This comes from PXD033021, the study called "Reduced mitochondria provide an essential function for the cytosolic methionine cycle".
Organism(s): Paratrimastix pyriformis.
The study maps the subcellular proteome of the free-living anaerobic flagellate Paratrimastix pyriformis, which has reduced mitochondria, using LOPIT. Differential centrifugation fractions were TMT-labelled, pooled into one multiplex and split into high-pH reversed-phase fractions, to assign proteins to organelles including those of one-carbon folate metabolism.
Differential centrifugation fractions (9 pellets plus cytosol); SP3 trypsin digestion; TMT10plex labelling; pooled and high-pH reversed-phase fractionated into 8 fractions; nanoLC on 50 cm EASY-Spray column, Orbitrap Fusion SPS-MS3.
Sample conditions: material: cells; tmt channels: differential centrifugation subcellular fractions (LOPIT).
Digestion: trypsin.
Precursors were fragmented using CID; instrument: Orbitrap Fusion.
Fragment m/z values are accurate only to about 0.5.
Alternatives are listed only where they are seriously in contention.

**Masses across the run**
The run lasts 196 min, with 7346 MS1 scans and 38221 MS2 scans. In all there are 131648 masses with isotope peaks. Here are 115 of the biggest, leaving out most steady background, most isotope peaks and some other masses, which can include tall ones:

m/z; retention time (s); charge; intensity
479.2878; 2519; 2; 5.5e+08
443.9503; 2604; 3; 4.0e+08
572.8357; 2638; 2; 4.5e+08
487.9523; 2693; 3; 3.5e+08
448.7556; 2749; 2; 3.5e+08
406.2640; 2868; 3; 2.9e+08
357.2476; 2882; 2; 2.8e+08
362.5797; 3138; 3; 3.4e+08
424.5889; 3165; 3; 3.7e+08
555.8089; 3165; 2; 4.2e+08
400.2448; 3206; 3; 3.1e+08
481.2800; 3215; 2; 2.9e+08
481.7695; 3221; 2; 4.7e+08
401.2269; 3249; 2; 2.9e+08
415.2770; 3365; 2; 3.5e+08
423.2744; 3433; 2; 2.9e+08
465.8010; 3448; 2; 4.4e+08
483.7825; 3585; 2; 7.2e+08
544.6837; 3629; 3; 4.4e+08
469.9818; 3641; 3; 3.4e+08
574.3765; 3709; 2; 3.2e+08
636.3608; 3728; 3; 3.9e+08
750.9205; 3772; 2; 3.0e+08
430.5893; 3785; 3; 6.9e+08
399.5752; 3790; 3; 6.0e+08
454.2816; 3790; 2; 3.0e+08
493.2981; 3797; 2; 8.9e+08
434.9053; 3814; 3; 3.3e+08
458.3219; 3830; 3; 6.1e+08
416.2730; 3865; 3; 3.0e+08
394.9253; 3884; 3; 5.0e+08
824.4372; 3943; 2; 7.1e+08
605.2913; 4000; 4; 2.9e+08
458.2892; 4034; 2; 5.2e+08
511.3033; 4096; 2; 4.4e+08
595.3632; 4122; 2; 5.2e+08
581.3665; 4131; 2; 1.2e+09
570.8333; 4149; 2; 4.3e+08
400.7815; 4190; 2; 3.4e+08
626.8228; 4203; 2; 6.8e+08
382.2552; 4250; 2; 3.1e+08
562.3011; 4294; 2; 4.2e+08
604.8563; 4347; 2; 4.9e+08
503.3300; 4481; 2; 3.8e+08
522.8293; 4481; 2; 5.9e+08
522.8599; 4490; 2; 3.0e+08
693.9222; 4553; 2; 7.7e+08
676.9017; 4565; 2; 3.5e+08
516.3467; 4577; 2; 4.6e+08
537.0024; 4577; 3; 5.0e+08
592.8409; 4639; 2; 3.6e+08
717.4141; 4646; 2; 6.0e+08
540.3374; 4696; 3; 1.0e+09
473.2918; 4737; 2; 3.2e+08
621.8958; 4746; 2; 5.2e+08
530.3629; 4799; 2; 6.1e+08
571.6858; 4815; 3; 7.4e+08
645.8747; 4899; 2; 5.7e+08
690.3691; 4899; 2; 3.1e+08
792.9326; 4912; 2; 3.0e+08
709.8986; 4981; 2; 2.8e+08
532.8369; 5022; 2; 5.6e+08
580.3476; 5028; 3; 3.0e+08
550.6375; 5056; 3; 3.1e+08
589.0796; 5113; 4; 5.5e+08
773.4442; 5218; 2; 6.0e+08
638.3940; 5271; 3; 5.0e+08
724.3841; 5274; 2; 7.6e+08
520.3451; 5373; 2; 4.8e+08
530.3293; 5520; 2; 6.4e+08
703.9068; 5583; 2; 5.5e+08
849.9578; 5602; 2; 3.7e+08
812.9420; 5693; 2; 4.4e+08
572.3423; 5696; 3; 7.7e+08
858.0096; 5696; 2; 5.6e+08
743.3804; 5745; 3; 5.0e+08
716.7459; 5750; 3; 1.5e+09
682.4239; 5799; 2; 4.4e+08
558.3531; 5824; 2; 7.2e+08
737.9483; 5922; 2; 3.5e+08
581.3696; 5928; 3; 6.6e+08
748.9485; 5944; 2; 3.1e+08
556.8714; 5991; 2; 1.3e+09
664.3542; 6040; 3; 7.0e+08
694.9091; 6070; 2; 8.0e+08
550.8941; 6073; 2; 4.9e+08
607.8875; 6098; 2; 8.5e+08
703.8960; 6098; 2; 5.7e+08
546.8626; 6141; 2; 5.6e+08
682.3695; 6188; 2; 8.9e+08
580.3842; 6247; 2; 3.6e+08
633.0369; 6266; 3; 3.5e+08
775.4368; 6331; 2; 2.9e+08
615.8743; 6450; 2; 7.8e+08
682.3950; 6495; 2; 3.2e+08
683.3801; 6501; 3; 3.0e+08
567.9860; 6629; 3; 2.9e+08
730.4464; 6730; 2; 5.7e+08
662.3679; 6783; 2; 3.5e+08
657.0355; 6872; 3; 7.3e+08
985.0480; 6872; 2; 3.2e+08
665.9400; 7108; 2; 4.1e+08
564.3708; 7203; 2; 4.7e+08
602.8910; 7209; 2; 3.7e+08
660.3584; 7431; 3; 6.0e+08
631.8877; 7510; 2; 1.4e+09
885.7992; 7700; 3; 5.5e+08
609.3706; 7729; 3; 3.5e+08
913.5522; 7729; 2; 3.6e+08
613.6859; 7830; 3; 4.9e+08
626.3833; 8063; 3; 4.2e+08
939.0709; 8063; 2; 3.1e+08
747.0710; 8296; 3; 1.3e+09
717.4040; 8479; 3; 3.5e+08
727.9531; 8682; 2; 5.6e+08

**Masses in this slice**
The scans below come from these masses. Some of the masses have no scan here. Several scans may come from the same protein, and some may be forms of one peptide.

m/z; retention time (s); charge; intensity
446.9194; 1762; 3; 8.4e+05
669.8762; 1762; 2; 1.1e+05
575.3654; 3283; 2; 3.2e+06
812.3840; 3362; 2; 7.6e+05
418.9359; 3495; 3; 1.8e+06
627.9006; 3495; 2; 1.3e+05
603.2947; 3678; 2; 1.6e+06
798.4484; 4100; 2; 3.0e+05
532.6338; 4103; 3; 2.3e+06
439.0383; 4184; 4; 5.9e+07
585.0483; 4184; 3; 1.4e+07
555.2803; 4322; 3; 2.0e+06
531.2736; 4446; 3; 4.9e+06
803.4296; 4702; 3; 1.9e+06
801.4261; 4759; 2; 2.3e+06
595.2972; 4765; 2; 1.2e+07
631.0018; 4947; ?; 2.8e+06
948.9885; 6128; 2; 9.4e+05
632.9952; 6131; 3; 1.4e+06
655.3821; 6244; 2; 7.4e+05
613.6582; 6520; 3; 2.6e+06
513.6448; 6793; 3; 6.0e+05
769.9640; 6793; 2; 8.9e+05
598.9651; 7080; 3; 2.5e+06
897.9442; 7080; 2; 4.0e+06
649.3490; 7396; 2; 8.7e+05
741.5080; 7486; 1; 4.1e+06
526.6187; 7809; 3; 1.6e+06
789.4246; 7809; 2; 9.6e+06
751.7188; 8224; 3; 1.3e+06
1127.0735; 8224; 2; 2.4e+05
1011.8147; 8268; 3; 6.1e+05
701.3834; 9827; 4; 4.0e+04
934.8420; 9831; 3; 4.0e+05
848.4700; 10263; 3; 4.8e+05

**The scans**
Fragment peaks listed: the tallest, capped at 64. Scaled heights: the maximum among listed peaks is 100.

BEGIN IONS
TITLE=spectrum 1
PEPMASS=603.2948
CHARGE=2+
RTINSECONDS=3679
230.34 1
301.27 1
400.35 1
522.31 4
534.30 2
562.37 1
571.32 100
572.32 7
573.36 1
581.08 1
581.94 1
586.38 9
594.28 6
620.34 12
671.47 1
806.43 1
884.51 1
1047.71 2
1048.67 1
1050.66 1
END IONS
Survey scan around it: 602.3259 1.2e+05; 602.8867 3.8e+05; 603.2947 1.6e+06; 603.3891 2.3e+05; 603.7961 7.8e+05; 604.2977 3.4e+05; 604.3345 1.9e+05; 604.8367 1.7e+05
Matches: {"[TMT6plex]-GAFDTYM[Oxidation]R": 0.90}
Ion assignments: 620.34 (b4) | 586.38 (y4) | 594.28 (prec-H2O++) | 884.51 (b6)

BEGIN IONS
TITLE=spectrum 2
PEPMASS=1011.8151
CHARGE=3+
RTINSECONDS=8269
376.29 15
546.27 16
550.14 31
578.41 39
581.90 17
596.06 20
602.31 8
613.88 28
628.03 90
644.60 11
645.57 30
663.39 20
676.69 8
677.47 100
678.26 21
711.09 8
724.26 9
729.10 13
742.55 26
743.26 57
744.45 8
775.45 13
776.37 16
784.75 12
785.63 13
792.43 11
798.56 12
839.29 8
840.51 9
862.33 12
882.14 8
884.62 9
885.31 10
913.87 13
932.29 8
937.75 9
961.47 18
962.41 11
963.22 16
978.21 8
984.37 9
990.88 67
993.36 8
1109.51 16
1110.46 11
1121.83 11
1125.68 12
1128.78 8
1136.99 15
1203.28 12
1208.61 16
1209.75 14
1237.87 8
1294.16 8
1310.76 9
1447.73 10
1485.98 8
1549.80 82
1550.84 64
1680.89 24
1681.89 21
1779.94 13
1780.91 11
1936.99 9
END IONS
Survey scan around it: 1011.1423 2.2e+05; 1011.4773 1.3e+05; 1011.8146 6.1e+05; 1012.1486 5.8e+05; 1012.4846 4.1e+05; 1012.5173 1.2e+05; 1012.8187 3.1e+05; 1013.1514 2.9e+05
Matches: {"[TMT6plex]-GWELM[Oxidation]VHGVVMPEDVTSEYSGYFR": 0.99}
Ion assignments: 677.47 (b10++) | 628.03 (b9++) | 1549.80 (y13) | 1550.84 (y13 13C) | 743.26 (b11++) | 578.41 (b8++) | 550.14 (b7++) | 1680.89 (y14) | 1681.89 (y14 13C) | 961.47 (b6) | 963.22 (b15++) | 1109.51 (y9) | 1208.61 (y10) | 1209.75 (y10 13C) | 913.87 (b14++) | 775.45 (y13++ or y6-NH3) | 1779.94 (y15) | 1203.28 (b19++) | 862.33 (b5) | 1780.91 (y15 13C) | 962.41 (b6 13C) | 792.43 (y6) | 1121.83 (b18++) | 1110.46 (y9 13C) | 1237.87 (b20-H2O++) | 602.31 (b3)

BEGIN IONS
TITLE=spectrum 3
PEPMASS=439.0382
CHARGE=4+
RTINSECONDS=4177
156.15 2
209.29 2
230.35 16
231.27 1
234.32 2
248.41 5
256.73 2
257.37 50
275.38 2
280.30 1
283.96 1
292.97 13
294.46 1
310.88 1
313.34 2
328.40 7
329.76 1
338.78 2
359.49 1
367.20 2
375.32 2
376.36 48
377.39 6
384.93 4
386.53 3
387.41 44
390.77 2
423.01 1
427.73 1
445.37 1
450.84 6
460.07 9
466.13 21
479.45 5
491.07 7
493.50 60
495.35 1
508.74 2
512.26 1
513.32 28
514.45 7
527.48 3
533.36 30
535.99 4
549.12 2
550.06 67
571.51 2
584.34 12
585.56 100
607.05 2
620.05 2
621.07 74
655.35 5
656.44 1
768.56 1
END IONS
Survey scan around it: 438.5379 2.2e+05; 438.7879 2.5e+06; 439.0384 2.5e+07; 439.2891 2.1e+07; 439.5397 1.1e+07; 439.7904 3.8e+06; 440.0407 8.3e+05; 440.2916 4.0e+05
Matches: {"[TMT6plex]-K[TMT6plex]ADVILAAHK[TMT6plex]": 0.99}
Ion assignments: 585.56 (b7++) | 621.07 (b8++) | 550.06 (b6++) | 493.50 (b5++) | 376.36 (y1) | 387.41 (b3++) | 513.32 (y2) | 292.97 (y3++) | 584.34 (y3) | 460.07 (b9+++) | 328.40 (y4++) | 491.07 (y7++) | 514.45 (y2 13C) | 377.39 (y1 13C) | 655.35 (y4) | 384.93 (y5++) | 656.44 (y4 13C)

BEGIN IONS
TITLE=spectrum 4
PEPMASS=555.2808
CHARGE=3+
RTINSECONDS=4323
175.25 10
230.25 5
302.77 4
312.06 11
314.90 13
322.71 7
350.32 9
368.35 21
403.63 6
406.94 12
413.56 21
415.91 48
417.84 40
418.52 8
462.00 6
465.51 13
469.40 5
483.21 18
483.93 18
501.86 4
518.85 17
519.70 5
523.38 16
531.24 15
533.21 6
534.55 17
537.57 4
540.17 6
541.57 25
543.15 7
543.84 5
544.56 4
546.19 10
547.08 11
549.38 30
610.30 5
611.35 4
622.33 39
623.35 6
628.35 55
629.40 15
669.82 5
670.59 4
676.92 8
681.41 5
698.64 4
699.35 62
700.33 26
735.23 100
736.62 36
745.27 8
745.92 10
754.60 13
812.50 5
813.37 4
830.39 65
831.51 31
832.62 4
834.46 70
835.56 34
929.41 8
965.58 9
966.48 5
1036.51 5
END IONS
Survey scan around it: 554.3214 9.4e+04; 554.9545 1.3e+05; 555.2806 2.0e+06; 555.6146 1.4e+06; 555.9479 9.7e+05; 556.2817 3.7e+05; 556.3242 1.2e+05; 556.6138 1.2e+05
Matches: {"[TMT6plex]-MTC[Carbamidomethyl]LVMASQTHR": 0.99}
Ion assignments: 834.46 (b5) | 830.39 (y7) | 699.35 (y6) | 628.35 (y5) | 415.91 (y7++) | 622.33 (b3) | 736.62 (b11-H2O++) | 835.56 (b5 13C) | 831.51 (y7 13C) | 549.38 (prec-H2O+++) | 700.33 (y6 13C) | 368.35 (b4++) | 483.21 (b6++) | 518.85 (b7++) | 523.38 (y4-H2O) | 629.40 (y5 13C) | 465.51 (y8++) | 314.90 (y5++) | 406.94 (y7-H2O++) | 312.06 (y2) | 175.25 (y1) | 965.58 (b6) | 350.32 (y6++) | 929.41 (y8) | 676.92 (b10++) | 623.35 (b3 13C) | 966.48 (b6 13C) | 610.30 (y5-H2O) | 1036.51 (b7) | 681.41 (y6-H2O)

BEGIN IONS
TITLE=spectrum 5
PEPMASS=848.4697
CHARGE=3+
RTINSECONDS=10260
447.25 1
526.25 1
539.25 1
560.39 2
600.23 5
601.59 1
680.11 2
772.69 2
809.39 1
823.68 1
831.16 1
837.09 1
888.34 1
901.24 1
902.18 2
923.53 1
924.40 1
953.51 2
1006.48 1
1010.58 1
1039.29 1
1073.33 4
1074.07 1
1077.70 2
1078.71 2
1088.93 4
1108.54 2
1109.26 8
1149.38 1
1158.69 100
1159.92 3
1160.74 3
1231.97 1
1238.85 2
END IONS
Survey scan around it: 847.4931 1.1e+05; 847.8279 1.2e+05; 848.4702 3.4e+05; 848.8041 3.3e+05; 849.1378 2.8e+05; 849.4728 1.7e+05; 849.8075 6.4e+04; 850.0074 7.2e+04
Matches: {"[TMT6plex]-QPAPAQALAPIASEAEAEGLAVPL": 0.60, "none of these": 0.40}
Ion assignments: 1073.33 (b20++) | 1077.70 (b9) | 1078.71 (b9 13C)

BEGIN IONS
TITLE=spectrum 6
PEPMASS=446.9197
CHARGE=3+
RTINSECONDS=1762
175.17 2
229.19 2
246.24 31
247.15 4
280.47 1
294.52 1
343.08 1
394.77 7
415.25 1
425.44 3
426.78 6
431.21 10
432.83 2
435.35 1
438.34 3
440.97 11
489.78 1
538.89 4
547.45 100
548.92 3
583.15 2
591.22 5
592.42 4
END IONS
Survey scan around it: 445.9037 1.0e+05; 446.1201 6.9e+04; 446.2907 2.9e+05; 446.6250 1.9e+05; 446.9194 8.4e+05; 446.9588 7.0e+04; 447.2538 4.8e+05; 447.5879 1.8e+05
Matches: {"[TMT6plex]-LREHNVDAR": 0.98}
Ion assignments: 547.45 (b7++) | 246.24 (y2) | 431.21 (b5-H2O++) | 583.15 (b8++)

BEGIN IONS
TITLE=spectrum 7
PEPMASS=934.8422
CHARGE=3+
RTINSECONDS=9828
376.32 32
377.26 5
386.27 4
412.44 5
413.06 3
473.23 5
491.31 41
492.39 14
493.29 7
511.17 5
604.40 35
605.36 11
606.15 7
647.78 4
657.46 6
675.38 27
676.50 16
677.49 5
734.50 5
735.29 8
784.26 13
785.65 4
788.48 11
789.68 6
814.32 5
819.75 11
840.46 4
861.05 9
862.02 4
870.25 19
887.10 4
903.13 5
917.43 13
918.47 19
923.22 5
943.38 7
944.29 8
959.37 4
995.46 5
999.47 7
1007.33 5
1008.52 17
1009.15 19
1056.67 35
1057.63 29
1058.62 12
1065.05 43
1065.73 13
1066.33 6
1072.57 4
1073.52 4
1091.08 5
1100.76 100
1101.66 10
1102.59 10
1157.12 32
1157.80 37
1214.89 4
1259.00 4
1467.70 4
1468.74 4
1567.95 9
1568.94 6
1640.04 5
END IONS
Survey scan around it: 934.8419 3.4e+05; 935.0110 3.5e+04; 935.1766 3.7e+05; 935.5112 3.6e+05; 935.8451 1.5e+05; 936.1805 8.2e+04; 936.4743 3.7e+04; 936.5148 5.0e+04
Matches: {"[TMT6plex]-GVGQGWELPNAEVATFELALDK[TMT6plex]": 0.99}
Ion assignments: 1065.05 (b18++) | 491.31 (y2) | 604.40 (y3) | 1056.67 (b8) | 376.32 (y1) | 1057.63 (b8 13C) | 675.38 (y4) | 870.25 (b15++) | 492.39 (y2 13C) | 917.43 (y6) | 784.26 (b13++) | 605.36 (y3 13C) | 819.75 (b14++) | 788.48 (y5) | 861.05 (b15-H2O++) | 657.46 (y4-H2O) | 734.50 (b12++) | 473.23 (y2-H2O) | 1091.08 (b19-H2O++) | 377.26 (y1 13C) | 814.32 (b6) | 1468.74 (b12 13C) | 1467.70 (b12) | 386.27 (b2)

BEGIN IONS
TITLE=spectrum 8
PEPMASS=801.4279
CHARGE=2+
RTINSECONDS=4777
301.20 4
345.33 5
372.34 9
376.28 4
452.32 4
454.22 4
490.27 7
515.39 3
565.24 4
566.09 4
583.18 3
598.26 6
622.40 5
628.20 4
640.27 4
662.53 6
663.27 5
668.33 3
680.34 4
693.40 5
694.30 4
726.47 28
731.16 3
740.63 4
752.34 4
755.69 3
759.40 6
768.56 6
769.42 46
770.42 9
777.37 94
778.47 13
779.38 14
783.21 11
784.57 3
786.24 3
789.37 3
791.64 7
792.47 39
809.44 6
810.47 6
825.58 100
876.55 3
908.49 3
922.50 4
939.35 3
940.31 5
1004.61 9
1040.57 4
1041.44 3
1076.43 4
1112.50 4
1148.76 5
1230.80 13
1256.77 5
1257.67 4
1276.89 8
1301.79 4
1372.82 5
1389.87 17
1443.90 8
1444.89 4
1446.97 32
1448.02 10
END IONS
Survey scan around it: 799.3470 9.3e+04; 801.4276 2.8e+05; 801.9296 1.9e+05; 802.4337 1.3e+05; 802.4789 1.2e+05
Matches: {"[TMT6plex]-AAPEGAVPPEGALGH": 0.99}
Ion assignments: 825.58 (b7) | 777.37 (y8) | 792.47 (prec-H2O++) | 1446.97 (b14) | 726.47 (b6) | 1389.87 (b13) | 778.47 (y8 13C) | 1230.80 (y13) | 1448.02 (b14 13C) | 372.34 (b2) | 1004.61 (y11) | 1276.89 (b12) | 598.26 (b4) | 759.40 (y8-H2O) | 662.53 (y7-H2O) | 1148.76 (b10) | 1301.79 (y14) | 922.50 (b8) | 680.34 (y7) | 301.20 (b1) | 454.22 (y5) | 876.55 (y9) | 583.18 (y6)

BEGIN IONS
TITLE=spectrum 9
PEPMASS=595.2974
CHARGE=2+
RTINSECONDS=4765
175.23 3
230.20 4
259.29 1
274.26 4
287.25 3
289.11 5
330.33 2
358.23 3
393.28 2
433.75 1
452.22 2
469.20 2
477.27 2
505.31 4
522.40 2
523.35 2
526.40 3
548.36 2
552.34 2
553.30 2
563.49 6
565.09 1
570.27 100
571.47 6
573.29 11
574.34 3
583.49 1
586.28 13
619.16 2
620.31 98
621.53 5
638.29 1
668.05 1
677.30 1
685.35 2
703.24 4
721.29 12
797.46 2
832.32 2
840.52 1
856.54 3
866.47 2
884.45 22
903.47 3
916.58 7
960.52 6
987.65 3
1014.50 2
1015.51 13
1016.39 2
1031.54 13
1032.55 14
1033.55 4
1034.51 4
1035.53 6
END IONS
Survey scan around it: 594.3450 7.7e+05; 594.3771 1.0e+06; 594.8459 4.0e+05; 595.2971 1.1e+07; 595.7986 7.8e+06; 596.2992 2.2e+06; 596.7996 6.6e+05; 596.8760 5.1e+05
Relative to scan 1, this peptide measures about 15.99 Da lighter. Shared peaks include that scan's b4 and b6. Shifted by that mass: that scan's y4 to 570.27.
Matches: {"[TMT6plex]-GAFDTYMR": 0.99}
Ion assignments: 570.27 (y4) | 620.31 (b4) | 884.45 (b6) | 1015.51 (b7) | 586.28 (prec-H2O++) | 721.29 (b5) | 571.47 (y4 13C) | 289.11 (y2-NH3) | 505.31 (b3) | 358.23 (b2) | 175.23 (y1) | 903.47 (y7) | 856.54 (a6) | 287.25 (b1) | 866.47 (b6-H2O) | 832.32 (y6) | 685.35 (y5) | 469.20 (y3) | 1016.39 (b7 13C)

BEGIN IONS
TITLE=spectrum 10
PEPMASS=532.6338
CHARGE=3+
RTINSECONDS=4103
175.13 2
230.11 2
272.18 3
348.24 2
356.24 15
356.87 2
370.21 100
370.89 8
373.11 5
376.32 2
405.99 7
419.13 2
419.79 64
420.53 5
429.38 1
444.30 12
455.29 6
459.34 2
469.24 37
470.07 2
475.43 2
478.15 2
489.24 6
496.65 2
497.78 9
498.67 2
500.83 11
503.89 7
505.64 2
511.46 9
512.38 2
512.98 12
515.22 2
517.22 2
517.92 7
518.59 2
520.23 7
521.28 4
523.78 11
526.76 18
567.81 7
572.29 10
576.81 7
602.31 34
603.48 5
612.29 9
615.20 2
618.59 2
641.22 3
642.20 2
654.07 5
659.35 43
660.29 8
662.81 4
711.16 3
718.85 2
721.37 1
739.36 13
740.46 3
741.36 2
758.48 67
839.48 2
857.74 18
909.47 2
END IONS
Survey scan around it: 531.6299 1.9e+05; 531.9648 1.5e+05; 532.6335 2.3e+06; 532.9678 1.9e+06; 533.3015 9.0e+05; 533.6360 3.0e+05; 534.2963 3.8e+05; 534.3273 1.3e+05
Matches: {"[TMT6plex]-C[Carbamidomethyl]VLHVVSQATPR": 0.99}
Ion assignments: 370.21 (b4++ or y10+++) | 758.48 (y7) | 419.79 (b5++) | 659.35 (y6) | 469.24 (b6++) | 602.31 (b3) | 526.76 (prec-H2O+++) | 356.24 (y3-NH3) | 739.36 (b4) | 512.98 (b7++) | 444.30 (y4) | 572.29 (y5) | 612.29 (b9++) | 497.78 (y9++) | 660.29 (y6 13C) | 576.81 (b8++) | 567.81 (b8-H2O++) | 503.89 (b7-H2O++) | 489.24 (b2) | 373.11 (y3) | 662.81 (b10++) | 272.18 (y2) | 740.46 (b4 13C)

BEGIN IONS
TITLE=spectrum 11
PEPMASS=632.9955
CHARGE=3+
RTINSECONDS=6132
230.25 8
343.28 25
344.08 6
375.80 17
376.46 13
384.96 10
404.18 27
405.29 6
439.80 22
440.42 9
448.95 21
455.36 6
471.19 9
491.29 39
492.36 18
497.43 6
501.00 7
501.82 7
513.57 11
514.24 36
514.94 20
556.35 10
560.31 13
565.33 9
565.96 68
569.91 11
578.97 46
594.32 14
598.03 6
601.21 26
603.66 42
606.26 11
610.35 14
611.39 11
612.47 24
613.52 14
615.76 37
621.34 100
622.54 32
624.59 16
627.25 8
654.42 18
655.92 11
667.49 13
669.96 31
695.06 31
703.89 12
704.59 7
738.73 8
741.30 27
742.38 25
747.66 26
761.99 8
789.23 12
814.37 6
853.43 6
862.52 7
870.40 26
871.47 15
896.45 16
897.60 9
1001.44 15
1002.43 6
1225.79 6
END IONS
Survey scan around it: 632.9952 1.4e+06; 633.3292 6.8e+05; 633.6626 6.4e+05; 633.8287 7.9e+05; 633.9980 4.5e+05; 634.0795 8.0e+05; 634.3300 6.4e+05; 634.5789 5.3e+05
Matches: {"[TMT6plex]-LPGLGTQMESYSTQR": 0.99}
Ion assignments: 578.97 (b9++) | 491.29 (y4) | 615.76 (y10++) | 514.24 (b8++) | 695.06 (b11-H2O++) | 741.30 (y6) | 404.18 (y3) | 747.66 (b12++) | 870.40 (y7) | 343.28 (b1) | 439.80 (b7-H2O++) | 448.95 (b7++) | 654.42 (y5) | 896.45 (b7) | 871.47 (y7 13C) | 1001.44 (y8) | 610.35 (b4) | 667.49 (b5) | 703.89 (b11++) | 569.91 (b9-H2O++) | 384.96 (b6++) | 556.35 (y9-H2O++) | 897.60 (b7 13C) | 440.42 (b2) | 565.33 (y9++) | 627.25 (prec-H2O+++) | 1225.79 (b10-H2O) | 497.43 (b3) | 405.29 (y3 13C) | 1002.43 (y8 13C)

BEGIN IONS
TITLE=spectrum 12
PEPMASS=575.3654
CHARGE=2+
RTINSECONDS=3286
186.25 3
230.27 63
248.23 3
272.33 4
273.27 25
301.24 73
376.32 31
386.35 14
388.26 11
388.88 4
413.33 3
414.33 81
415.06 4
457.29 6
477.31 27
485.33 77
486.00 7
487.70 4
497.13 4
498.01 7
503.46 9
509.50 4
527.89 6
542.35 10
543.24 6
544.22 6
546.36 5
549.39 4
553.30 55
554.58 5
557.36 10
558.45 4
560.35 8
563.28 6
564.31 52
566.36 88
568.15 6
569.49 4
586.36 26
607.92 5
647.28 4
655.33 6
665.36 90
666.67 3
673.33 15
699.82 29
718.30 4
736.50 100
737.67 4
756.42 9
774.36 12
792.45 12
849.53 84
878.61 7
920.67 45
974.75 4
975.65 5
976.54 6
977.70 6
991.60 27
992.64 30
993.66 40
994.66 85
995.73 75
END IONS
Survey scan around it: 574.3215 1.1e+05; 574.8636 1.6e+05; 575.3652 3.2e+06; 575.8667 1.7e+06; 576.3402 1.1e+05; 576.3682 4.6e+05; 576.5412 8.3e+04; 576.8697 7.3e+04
Matches: {"[TMT6plex]-ALATSTK[TMT6plex]": 0.99}
Ion assignments: 736.50 (y5) | 665.36 (y4) | 566.36 (prec-H2O++) | 849.53 (y6) | 414.33 (b2) | 485.33 (b3) | 301.24 (b1) | 564.31 (y3) | 376.32 (y1) | 477.31 (y2) | 586.36 (b4) | 273.27 (a1) | 673.33 (b5) | 386.35 (a2) | 774.36 (b6) | 756.42 (b6-H2O) | 457.29 (a3) | 655.33 (b5-H2O) | 546.36 (y3-H2O) | 737.67 (y5 13C)

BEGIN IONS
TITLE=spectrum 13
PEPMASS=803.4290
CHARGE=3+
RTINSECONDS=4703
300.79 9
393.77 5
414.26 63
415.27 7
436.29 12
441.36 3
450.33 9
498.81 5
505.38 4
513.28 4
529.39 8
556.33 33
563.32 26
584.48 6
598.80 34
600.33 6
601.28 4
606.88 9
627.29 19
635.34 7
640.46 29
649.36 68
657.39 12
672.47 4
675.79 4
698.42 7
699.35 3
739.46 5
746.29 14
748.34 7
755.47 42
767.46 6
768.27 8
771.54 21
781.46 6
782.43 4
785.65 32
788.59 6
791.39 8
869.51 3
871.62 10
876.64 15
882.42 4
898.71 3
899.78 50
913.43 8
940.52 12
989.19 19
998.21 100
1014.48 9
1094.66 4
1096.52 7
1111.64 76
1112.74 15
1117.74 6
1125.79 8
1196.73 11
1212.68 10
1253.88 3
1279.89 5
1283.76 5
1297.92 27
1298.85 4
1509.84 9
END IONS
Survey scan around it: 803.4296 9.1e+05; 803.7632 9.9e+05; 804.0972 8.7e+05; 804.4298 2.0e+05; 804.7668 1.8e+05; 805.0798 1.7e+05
Matches: {"[TMT6plex]-RVDVSIPEATPTQQQDPAAR": 0.99}
Ion assignments: 998.21 (b16++) | 1111.64 (y10) | 649.36 (b10++) | 414.26 (y4) | 899.78 (b6) | 755.47 (y14++) | 598.80 (b9++) | 556.33 (y10++) | 785.65 (y7) | 640.46 (b10-H2O++ or y6-NH3) | 1297.92 (b10) | 563.32 (b8++) | 989.19 (b16-H2O++) | 1112.74 (y10 13C) | 876.64 (b14++) | 657.39 (y6) | 940.52 (b15++) | 1196.73 (b9) | 871.62 (a6) | 1212.68 (y11) | 300.79 (b3++) | 606.88 (y11++) | 1509.84 (y14) | 1014.48 (y9) | 450.33 (b6++) | 529.39 (y5) | 913.43 (y8) | 1125.79 (b8) | 415.27 (y4 13C) | 600.33 (b3) | 767.46 (y7-H2O) | 1117.74 (b19++) | 1283.76 (y12) | 739.46 (b12-H2O++) | 1279.89 (b10-H2O) | 1094.66 (y10-NH3) | 1298.85 (b10 13C)

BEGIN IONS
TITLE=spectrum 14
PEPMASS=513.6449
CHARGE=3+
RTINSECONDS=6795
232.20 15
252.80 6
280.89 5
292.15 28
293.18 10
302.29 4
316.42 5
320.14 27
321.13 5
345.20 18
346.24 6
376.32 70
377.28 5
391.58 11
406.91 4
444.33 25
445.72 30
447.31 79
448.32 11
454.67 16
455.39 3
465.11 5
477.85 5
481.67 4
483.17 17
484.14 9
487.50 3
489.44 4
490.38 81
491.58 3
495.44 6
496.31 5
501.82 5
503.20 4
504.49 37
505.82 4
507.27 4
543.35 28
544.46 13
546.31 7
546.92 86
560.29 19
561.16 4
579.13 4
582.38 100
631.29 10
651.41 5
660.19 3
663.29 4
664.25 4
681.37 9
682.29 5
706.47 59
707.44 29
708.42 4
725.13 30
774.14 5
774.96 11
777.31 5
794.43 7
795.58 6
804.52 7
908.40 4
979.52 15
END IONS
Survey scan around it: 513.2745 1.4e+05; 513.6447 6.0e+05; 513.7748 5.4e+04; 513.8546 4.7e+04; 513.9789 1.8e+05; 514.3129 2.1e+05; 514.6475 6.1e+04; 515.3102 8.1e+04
Matches: {"[TMT6plex]-SYDISLAIAK[TMT6plex]": 0.99}
Ion assignments: 582.38 (b9++) | 546.92 (b8++) | 490.38 (b7++) | 447.31 (y2) | 376.32 (y1) | 445.72 (b6-H2O++) | 543.35 (y3-NH3) | 560.29 (y3) | 454.67 (b6++) | 979.52 (b7) | 544.46 (y3-NH3 13C) | 448.32 (y2 13C) | 631.29 (y4) | 377.28 (y1 13C) | 561.16 (y3 13C) | 908.40 (b6)

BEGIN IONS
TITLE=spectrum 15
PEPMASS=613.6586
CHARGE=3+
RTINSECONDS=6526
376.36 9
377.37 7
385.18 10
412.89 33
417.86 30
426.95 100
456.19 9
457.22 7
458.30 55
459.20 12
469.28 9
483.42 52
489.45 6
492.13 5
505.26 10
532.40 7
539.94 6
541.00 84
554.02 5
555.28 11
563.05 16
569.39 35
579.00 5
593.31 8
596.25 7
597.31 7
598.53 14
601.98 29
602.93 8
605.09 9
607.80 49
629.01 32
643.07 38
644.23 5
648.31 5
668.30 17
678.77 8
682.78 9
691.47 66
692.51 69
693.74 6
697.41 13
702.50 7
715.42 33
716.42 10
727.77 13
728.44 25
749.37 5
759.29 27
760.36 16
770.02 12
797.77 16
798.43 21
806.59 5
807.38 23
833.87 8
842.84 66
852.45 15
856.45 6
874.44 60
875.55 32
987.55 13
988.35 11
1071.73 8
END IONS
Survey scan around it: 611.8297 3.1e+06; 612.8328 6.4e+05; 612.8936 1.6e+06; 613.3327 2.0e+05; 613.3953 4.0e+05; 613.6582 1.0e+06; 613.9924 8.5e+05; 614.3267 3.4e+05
Matches: {"[TMT6plex]-IDLGSHIDGFVATGAH": 0.99}
Ion assignments: 426.95 (b6++) | 541.00 (b8++) | 692.51 (b11++) | 691.47 (y14++) | 842.84 (b15++) | 874.44 (y9) | 458.30 (b2) | 483.42 (b7++) | 607.80 (prec-H2O+++) | 643.07 (b10++) | 569.39 (b9++) | 715.42 (b5) | 875.55 (y9 13C) | 759.29 (y8) | 807.38 (b14++) | 760.36 (y8 13C) | 563.05 (y11++) | 852.45 (b6) | 727.77 (b12++) | 987.55 (y10) | 697.41 (b5-H2O) | 459.20 (b2 13C) | 555.28 (y6) | 716.42 (b5 13C) | 385.18 (y4) | 456.19 (y5) | 597.31 (y12-H2O++) | 702.50 (y7) | 856.45 (y9-H2O) | 554.02 (y11-H2O++)

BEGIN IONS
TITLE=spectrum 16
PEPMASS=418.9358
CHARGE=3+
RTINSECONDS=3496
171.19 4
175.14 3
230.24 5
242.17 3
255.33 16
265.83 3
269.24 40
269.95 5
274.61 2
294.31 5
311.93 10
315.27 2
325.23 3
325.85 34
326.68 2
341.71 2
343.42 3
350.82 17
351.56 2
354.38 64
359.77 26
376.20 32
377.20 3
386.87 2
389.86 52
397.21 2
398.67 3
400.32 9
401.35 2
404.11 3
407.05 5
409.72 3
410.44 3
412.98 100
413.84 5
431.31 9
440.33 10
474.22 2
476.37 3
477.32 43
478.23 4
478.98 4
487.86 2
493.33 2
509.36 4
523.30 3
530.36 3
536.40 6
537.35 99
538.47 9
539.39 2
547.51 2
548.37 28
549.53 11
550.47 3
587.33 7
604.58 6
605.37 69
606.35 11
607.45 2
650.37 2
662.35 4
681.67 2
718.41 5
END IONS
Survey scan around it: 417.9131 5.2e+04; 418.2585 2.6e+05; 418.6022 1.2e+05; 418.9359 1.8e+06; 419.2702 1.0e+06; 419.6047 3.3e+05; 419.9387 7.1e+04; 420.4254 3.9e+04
Matches: {"[TMT6plex]-LGHLGATK[TMT6plex]": 0.99}
Ion assignments: 412.98 (prec-H2O+++) | 537.35 (b3) | 605.37 (y4) | 354.38 (b5++) | 389.86 (b6++) | 477.32 (y2) | 269.24 (b3++) | 325.85 (b4++) | 376.20 (y1) | 548.37 (y3) | 359.77 (y5++) | 350.82 (y5-H2O++) | 606.35 (y4 13C) | 549.53 (y3 13C) | 440.33 (b7++) | 431.31 (b7-H2O++) | 400.32 (b2) | 538.47 (b3 13C) | 718.41 (y5) | 509.36 (a3) | 478.23 (y2 13C) | 377.20 (y1 13C) | 530.36 (y3-H2O) | 401.35 (b2 13C) | 315.27 (a1) | 650.37 (b4)

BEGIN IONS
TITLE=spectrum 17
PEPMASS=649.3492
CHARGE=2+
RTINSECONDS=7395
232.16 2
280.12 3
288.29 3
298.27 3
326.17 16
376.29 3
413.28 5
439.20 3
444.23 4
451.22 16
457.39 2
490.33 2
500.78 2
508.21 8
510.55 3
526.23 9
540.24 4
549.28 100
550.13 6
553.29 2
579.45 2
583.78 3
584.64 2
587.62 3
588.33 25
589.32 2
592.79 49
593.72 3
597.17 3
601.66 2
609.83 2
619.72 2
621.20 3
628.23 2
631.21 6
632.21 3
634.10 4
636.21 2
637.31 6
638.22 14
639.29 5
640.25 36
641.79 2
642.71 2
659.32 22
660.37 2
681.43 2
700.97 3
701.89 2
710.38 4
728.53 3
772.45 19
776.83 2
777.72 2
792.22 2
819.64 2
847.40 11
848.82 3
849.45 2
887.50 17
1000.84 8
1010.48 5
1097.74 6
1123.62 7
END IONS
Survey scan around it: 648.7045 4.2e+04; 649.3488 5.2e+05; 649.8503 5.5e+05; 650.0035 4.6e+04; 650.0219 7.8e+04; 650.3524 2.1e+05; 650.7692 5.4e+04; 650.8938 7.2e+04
Matches: {"[Acetyl]-ASPLDLAHYIR": 0.99}
Ion assignments: 549.28 (y9++) | 592.79 (y10++) | 640.25 (prec-H2O++) | 588.33 (y4) | 659.32 (y5) | 772.45 (y6) | 887.50 (y7) | 451.22 (y3) | 847.40 (b8) | 526.23 (b5) | 508.21 (b5-H2O) | 1123.62 (b10) | 1097.74 (y9) | 1010.48 (b9) | 639.29 (b6) | 710.38 (b7) | 444.23 (y7++) | 280.12 (b3-H2O) | 298.27 (b3) | 288.29 (y2) | 589.32 (y4 13C) | 660.37 (y5 13C)

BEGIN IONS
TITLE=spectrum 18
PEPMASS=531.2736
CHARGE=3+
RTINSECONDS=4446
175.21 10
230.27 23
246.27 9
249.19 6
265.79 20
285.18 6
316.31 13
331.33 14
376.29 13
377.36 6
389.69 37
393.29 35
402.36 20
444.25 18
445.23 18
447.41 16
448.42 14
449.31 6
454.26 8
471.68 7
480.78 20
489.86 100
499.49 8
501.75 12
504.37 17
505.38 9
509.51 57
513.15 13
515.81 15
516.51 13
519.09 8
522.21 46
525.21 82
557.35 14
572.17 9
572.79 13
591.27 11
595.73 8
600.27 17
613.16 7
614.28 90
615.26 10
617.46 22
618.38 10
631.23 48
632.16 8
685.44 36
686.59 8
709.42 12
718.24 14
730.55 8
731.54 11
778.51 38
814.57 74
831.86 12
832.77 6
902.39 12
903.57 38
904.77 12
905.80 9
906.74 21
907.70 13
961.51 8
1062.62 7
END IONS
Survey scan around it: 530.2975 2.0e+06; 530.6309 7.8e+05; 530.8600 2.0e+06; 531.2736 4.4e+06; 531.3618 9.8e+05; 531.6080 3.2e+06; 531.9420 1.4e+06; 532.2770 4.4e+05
Matches: {"[TMT6plex]-TAPDAEFTHFAR": 0.99}
Ion assignments: 489.86 (y8++) | 525.21 (prec-H2O+++) | 814.57 (b6) | 631.23 (y11++ or y5) | 778.51 (y6) | 389.69 (y6++) | 685.44 (b5) | 393.29 (y3) | 265.79 (y4++) | 402.36 (b2) | 600.27 (b9++) | 331.33 (b1) | 316.31 (y5++) | 376.29 (y3-NH3) | 709.42 (b11++) | 175.21 (y1) | 246.27 (y2) | 454.26 (y7++) | 961.51 (b7) | 686.59 (b5 13C) | 499.49 (b3) | 595.73 (y10++) | 1062.62 (b8)

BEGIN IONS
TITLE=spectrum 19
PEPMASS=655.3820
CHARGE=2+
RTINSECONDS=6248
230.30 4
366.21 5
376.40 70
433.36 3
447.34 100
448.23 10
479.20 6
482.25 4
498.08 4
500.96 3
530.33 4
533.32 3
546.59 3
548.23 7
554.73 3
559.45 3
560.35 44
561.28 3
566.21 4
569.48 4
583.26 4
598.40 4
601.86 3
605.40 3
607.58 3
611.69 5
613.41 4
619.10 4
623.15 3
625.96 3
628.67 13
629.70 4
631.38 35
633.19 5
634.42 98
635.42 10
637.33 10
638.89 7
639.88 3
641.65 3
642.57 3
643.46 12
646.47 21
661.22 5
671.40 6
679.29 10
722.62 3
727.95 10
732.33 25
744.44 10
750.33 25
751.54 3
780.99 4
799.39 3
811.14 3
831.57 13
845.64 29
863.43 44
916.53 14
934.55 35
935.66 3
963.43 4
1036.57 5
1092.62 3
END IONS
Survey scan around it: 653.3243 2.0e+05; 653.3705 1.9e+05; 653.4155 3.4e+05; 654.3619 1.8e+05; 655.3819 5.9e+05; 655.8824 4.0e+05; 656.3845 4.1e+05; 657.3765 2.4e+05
Against scan 14, this peptide measures about 229.16 Da lighter. Recurring here: that scan's y1, y2, y3 and y4. Moved by the same mass: scan 14's b6 to 679.29, b7 to 750.33.
Matches: {"SYDISLAIAK[TMT6plex]": 0.99}
Ion assignments: 447.34 (y2) | 376.40 (y1) | 560.35 (y3) | 863.43 (b8) | 934.55 (b9) | 631.38 (y4) | 750.33 (b7) | 732.33 (b7-H2O) | 646.47 (prec-H2O++) | 916.53 (b9-H2O) | 831.57 (y6) | 448.23 (y2 13C) | 744.44 (y5) | 679.29 (b6) | 548.23 (b5-H2O) | 479.20 (b4) | 366.21 (b3) | 661.22 (b6-H2O) | 566.21 (b5) | 530.33 (y8++) | 613.41 (y4-H2O) | 561.28 (y3 13C) | 935.66 (b9 13C)

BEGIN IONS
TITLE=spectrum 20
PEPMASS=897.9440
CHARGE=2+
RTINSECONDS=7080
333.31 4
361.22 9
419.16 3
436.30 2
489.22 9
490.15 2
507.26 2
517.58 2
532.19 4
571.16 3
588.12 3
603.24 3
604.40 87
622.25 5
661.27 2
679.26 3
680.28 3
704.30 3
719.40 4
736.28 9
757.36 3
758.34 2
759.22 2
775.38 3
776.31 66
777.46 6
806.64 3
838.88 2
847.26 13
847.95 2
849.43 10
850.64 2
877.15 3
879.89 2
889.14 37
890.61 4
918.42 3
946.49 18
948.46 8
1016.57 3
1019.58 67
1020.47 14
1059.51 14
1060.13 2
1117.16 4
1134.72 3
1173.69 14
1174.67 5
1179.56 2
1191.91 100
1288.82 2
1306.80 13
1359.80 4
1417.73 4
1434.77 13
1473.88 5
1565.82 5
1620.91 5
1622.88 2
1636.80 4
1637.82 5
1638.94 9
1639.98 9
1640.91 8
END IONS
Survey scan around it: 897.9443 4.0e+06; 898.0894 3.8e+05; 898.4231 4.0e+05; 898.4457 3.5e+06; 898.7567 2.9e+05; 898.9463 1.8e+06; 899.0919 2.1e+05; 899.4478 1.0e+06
Matches: {"[TMT6plex]-MQDGDAVINWNFR": 0.99}
Ion assignments: 1191.91 (y10) | 604.40 (b3) | 1019.58 (y8) | 776.31 (b5) | 889.14 (prec-H2O++) | 946.49 (b7) | 1173.69 (b9) | 1020.47 (y8 13C) | 1059.51 (b8) | 1434.77 (y12) | 847.26 (b6) | 1306.80 (y11) | 849.43 (y6) | 736.28 (y5) | 489.22 (b2) | 361.22 (b1) | 948.46 (y7) | 777.46 (b5 13C) | 1473.88 (b11) | 1620.91 (b12) | 622.25 (y4) | 719.40 (y5-NH3) | 1417.73 (y12-NH3) | 1359.80 (b10) | 333.31 (a1) | 1134.72 (y9) | 918.42 (a7) | 419.16 (y3-NH3) | 436.30 (y3) | 490.15 (b2 13C) | 759.22 (b5-NH3) | 661.27 (b4)

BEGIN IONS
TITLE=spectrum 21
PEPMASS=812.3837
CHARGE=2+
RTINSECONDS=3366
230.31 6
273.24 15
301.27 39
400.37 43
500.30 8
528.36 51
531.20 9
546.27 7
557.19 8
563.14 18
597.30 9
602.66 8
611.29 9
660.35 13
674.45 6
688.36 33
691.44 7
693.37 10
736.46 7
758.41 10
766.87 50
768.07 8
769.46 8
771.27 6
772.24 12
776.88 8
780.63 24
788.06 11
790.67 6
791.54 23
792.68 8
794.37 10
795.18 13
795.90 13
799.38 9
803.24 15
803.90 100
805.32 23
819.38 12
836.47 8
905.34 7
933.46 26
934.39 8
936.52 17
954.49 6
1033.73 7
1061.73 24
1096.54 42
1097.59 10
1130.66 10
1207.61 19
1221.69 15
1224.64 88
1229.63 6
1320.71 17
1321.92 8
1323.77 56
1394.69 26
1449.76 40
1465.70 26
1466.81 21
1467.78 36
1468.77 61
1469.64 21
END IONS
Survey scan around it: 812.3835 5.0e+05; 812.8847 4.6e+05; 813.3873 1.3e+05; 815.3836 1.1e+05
Matches: {"[TMT6plex]-AVQC[Carbamidomethyl]MNQC[Carbamidomethyl]VER": 0.99}
Ion assignments: 1224.64 (y9) | 1323.77 (y10) | 528.36 (b3) | 400.37 (b2) | 1096.54 (y8) | 1449.76 (b10) | 301.27 (b1) | 688.36 (b4) | 933.46 (b6) | 1061.73 (b7) | 791.54 (a5) | 805.32 (y6) | 1207.61 (y9-NH3) | 563.14 (y4) | 1320.71 (b9) | 936.52 (y7) | 1221.69 (b8) | 273.24 (a1) | 660.35 (a4) | 819.38 (b5) | 1097.59 (y8 13C) | 934.39 (b6 13C) | 500.30 (a3) | 691.44 (y5) | 1033.73 (a7) | 546.27 (y4-NH3) | 674.45 (y5-NH3)

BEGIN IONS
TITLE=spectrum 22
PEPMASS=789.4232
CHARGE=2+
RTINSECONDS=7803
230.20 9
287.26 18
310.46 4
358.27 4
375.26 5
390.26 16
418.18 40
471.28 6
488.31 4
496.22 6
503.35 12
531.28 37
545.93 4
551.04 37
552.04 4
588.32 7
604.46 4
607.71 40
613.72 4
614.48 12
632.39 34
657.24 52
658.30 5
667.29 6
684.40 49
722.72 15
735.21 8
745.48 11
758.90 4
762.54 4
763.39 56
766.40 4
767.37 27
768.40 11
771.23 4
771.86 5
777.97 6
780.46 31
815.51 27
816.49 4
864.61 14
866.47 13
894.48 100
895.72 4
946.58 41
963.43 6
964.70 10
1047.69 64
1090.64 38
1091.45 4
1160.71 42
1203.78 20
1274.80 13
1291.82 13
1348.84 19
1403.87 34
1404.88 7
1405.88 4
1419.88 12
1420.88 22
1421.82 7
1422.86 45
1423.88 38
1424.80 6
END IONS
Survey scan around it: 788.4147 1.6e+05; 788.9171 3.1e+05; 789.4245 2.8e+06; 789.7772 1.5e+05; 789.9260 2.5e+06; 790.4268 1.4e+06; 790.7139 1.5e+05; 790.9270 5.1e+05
Matches: {"[TMT6plex]-GMLTMMPVLAER": 0.99}
Ion assignments: 894.48 (b6) | 1047.69 (y9) | 763.39 (b5) | 684.40 (y6) | 1160.71 (y10) | 946.58 (y8) | 418.18 (b2) | 1090.64 (b8) | 531.28 (b3) | 632.39 (b4) | 1403.87 (b11) | 780.46 (prec-H2O++) | 815.51 (y7) | 1203.78 (b9) | 287.26 (b1) | 390.26 (a2) | 1274.80 (b10) | 866.47 (a6) | 1291.82 (y11) | 614.48 (b4-H2O) | 503.35 (a3) | 745.48 (b5-H2O) | 1404.88 (b11 13C) | 471.28 (y4-NH3) | 375.26 (y3) | 1091.45 (b8 13C) | 358.27 (y3-NH3) | 488.31 (y4) | 816.49 (y7 13C) | 604.46 (a4)

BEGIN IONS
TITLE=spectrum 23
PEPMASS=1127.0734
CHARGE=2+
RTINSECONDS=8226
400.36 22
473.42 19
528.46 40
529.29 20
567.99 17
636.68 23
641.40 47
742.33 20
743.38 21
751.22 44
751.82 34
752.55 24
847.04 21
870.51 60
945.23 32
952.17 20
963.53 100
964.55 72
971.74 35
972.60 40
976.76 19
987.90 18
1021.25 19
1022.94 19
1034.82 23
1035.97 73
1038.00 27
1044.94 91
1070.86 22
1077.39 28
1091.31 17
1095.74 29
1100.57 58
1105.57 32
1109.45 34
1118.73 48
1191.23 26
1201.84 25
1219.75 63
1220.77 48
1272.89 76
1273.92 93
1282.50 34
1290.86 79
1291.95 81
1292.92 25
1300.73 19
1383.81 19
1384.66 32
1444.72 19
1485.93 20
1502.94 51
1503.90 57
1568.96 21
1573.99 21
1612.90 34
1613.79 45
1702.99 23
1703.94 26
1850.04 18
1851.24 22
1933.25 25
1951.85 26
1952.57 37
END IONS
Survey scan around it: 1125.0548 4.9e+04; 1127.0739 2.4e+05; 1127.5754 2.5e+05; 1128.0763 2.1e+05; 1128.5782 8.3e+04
Matches: {"[TMT6plex]-AVQITQTFTAPDAEFTHF": 0.99}
Ion assignments: 963.53 (y8) | 1291.95 (b10 13C) | 1290.86 (b10) | 1272.89 (b10-H2O) | 964.55 (y8 13C) | 1219.75 (b9) | 870.51 (b6) | 1100.57 (b8-H2O) | 1503.90 (b12 13C) | 1502.94 (b12) | 1220.77 (b9 13C) | 641.40 (b4) | 751.22 (y6) | 528.46 (b3) | 971.74 (b7) | 1612.90 (y14) | 1282.50 (y11) | 1703.94 (b14 13C) | 1201.84 (b9-H2O) | 1933.25 (b16-H2O) | 1702.99 (b14) | 400.36 (b2) | 1573.99 (b13) | 742.33 (b5) | 1485.93 (b12-NH3) | 1383.81 (y12) | 1850.04 (b15)

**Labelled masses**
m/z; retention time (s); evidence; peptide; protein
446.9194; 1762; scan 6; [TMT6plex]-LREHNVDAR; iPGM
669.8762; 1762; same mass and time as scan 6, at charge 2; [TMT6plex]-LREHNVDAR; iPGM
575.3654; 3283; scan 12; [TMT6plex]-ALATSTK[TMT6plex]; ERBB-3 BINDING PROTEIN 1 (A0ABQ8UAZ9)
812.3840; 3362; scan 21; [TMT6plex]-AVQC[Carbamidomethyl]MNQC[Carbamidomethyl]VER; iPGM
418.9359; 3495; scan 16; [TMT6plex]-LGHLGATK[TMT6plex]; adenine phosphoribosyltransferase (A0ABQ8V1S0)
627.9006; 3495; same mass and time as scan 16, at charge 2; [TMT6plex]-LGHLGATK[TMT6plex]; adenine phosphoribosyltransferase (A0ABQ8V1S0)
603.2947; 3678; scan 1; [TMT6plex]-GAFDTYM[Oxidation]R; Nitroreductase family protein (A0ABQ8UDK8)
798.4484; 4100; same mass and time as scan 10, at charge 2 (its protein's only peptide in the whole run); [TMT6plex]-C[Carbamidomethyl]VLHVVSQATPR; Uncharacterized protein (A0ABQ8UKV5) (rests on one peptide)
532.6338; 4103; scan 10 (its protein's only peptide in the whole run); [TMT6plex]-C[Carbamidomethyl]VLHVVSQATPR; Uncharacterized protein (A0ABQ8UKV5) (rests on one peptide)
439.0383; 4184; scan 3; [TMT6plex]-K[TMT6plex]ADVILAAHK[TMT6plex]; ERBB-3 BINDING PROTEIN 1 (A0ABQ8UAZ9)
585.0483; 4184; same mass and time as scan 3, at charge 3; [TMT6plex]-K[TMT6plex]ADVILAAHK[TMT6plex]; ERBB-3 BINDING PROTEIN 1 (A0ABQ8UAZ9)
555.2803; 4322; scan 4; [TMT6plex]-MTC[Carbamidomethyl]LVMASQTHR; ERBB-3 BINDING PROTEIN 1 (A0ABQ8UAZ9)
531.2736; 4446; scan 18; [TMT6plex]-TAPDAEFTHFAR; iPGM
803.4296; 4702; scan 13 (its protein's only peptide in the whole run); [TMT6plex]-RVDVSIPEATPTQQQDPAAR; BTB domain-containing protein (A0ABQ8UIV8) (rests on one peptide)
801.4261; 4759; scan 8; [TMT6plex]-AAPEGAVPPEGALGH; Nitroreductase family protein (A0ABQ8UDK8)
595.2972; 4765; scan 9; [TMT6plex]-GAFDTYMR; Nitroreductase family protein (A0ABQ8UDK8)
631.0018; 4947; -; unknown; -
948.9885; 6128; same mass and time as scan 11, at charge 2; [TMT6plex]-LPGLGTQMESYSTQR; Uncharacterized protein (A0ABQ8UG67)
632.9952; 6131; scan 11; [TMT6plex]-LPGLGTQMESYSTQR; Uncharacterized protein (A0ABQ8UG67)
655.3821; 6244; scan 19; SYDISLAIAK[TMT6plex]; ERBB-3 BINDING PROTEIN 1 (A0ABQ8UAZ9)
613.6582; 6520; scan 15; [TMT6plex]-IDLGSHIDGFVATGAH; ERBB-3 BINDING PROTEIN 1 (A0ABQ8UAZ9)
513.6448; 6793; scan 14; [TMT6plex]-SYDISLAIAK[TMT6plex]; ERBB-3 BINDING PROTEIN 1 (A0ABQ8UAZ9)
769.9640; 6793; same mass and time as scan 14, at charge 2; [TMT6plex]-SYDISLAIAK[TMT6plex]; ERBB-3 BINDING PROTEIN 1 (A0ABQ8UAZ9)
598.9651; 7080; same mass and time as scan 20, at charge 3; [TMT6plex]-MQDGDAVINWNFR; iPGM
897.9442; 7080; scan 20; [TMT6plex]-MQDGDAVINWNFR; iPGM
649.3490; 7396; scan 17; [Acetyl]-ASPLDLAHYIR; adenine phosphoribosyltransferase (A0ABQ8V1S0)
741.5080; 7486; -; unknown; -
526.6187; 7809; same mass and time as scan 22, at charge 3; [TMT6plex]-GMLTMMPVLAER; ERBB-3 BINDING PROTEIN 1 (A0ABQ8UAZ9)
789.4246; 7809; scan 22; [TMT6plex]-GMLTMMPVLAER; ERBB-3 BINDING PROTEIN 1 (A0ABQ8UAZ9)
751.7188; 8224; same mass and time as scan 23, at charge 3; [TMT6plex]-AVQITQTFTAPDAEFTHF; iPGM
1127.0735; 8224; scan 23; [TMT6plex]-AVQITQTFTAPDAEFTHF; iPGM
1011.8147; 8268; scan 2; [TMT6plex]-GWELM[Oxidation]VHGVVMPEDVTSEYSGYFR; iPGM
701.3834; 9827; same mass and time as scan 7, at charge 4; [TMT6plex]-GVGQGWELPNAEVATFELALDK[TMT6plex]; Uncharacterized protein (A0ABQ8UG67)
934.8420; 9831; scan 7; [TMT6plex]-GVGQGWELPNAEVATFELALDK[TMT6plex]; Uncharacterized protein (A0ABQ8UG67)
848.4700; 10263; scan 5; [TMT6plex]-QPAPAQALAPIASEAEAEGLAVPL (uncertain); Nitroreductase family protein (A0ABQ8UDK8), if the peptide is right

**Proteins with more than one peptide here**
- Scans 1, 8 and 9: 2 peptides of Nitroreductase family protein (PAPYR_8698, A0ABQ8UDK8). These scans cover residues 209-216 and 330-344 of its 352 residues. Scan 5 may belong here too.
- Scans 2, 6, 18, 20, 21 and 23: 6 peptides of phosphoglycerate mutase (2,3-diphosphoglycerate-independent) (iPGM, A0SNX3). These scans cover residues 194-202, 227-250, 287-299, 303-322 and 459-469 of its 567 residues.
- Scans 3, 4, 12, 14, 15, 19 and 22: 6 peptides of ERBB-3 BINDING PROTEIN 1 (PAPYR_8289, A0ABQ8UAZ9). These scans cover residues 192-207, 218-227, 242-251, 376-387, 397-408 and 433-439 of its 466 residues.
- Scans 7 and 11: 2 peptides of Uncharacterized protein (PAPYR_7184, A0ABQ8UG67). These scans cover residues 476-490 and 517-538 of its 663 residues.
- Scans 16 and 17: 2 peptides of adenine phosphoribosyltransferase (PAPYR_262, A0ABQ8V1S0). These scans cover residues 2-12 and 48-55 of its 182 residues.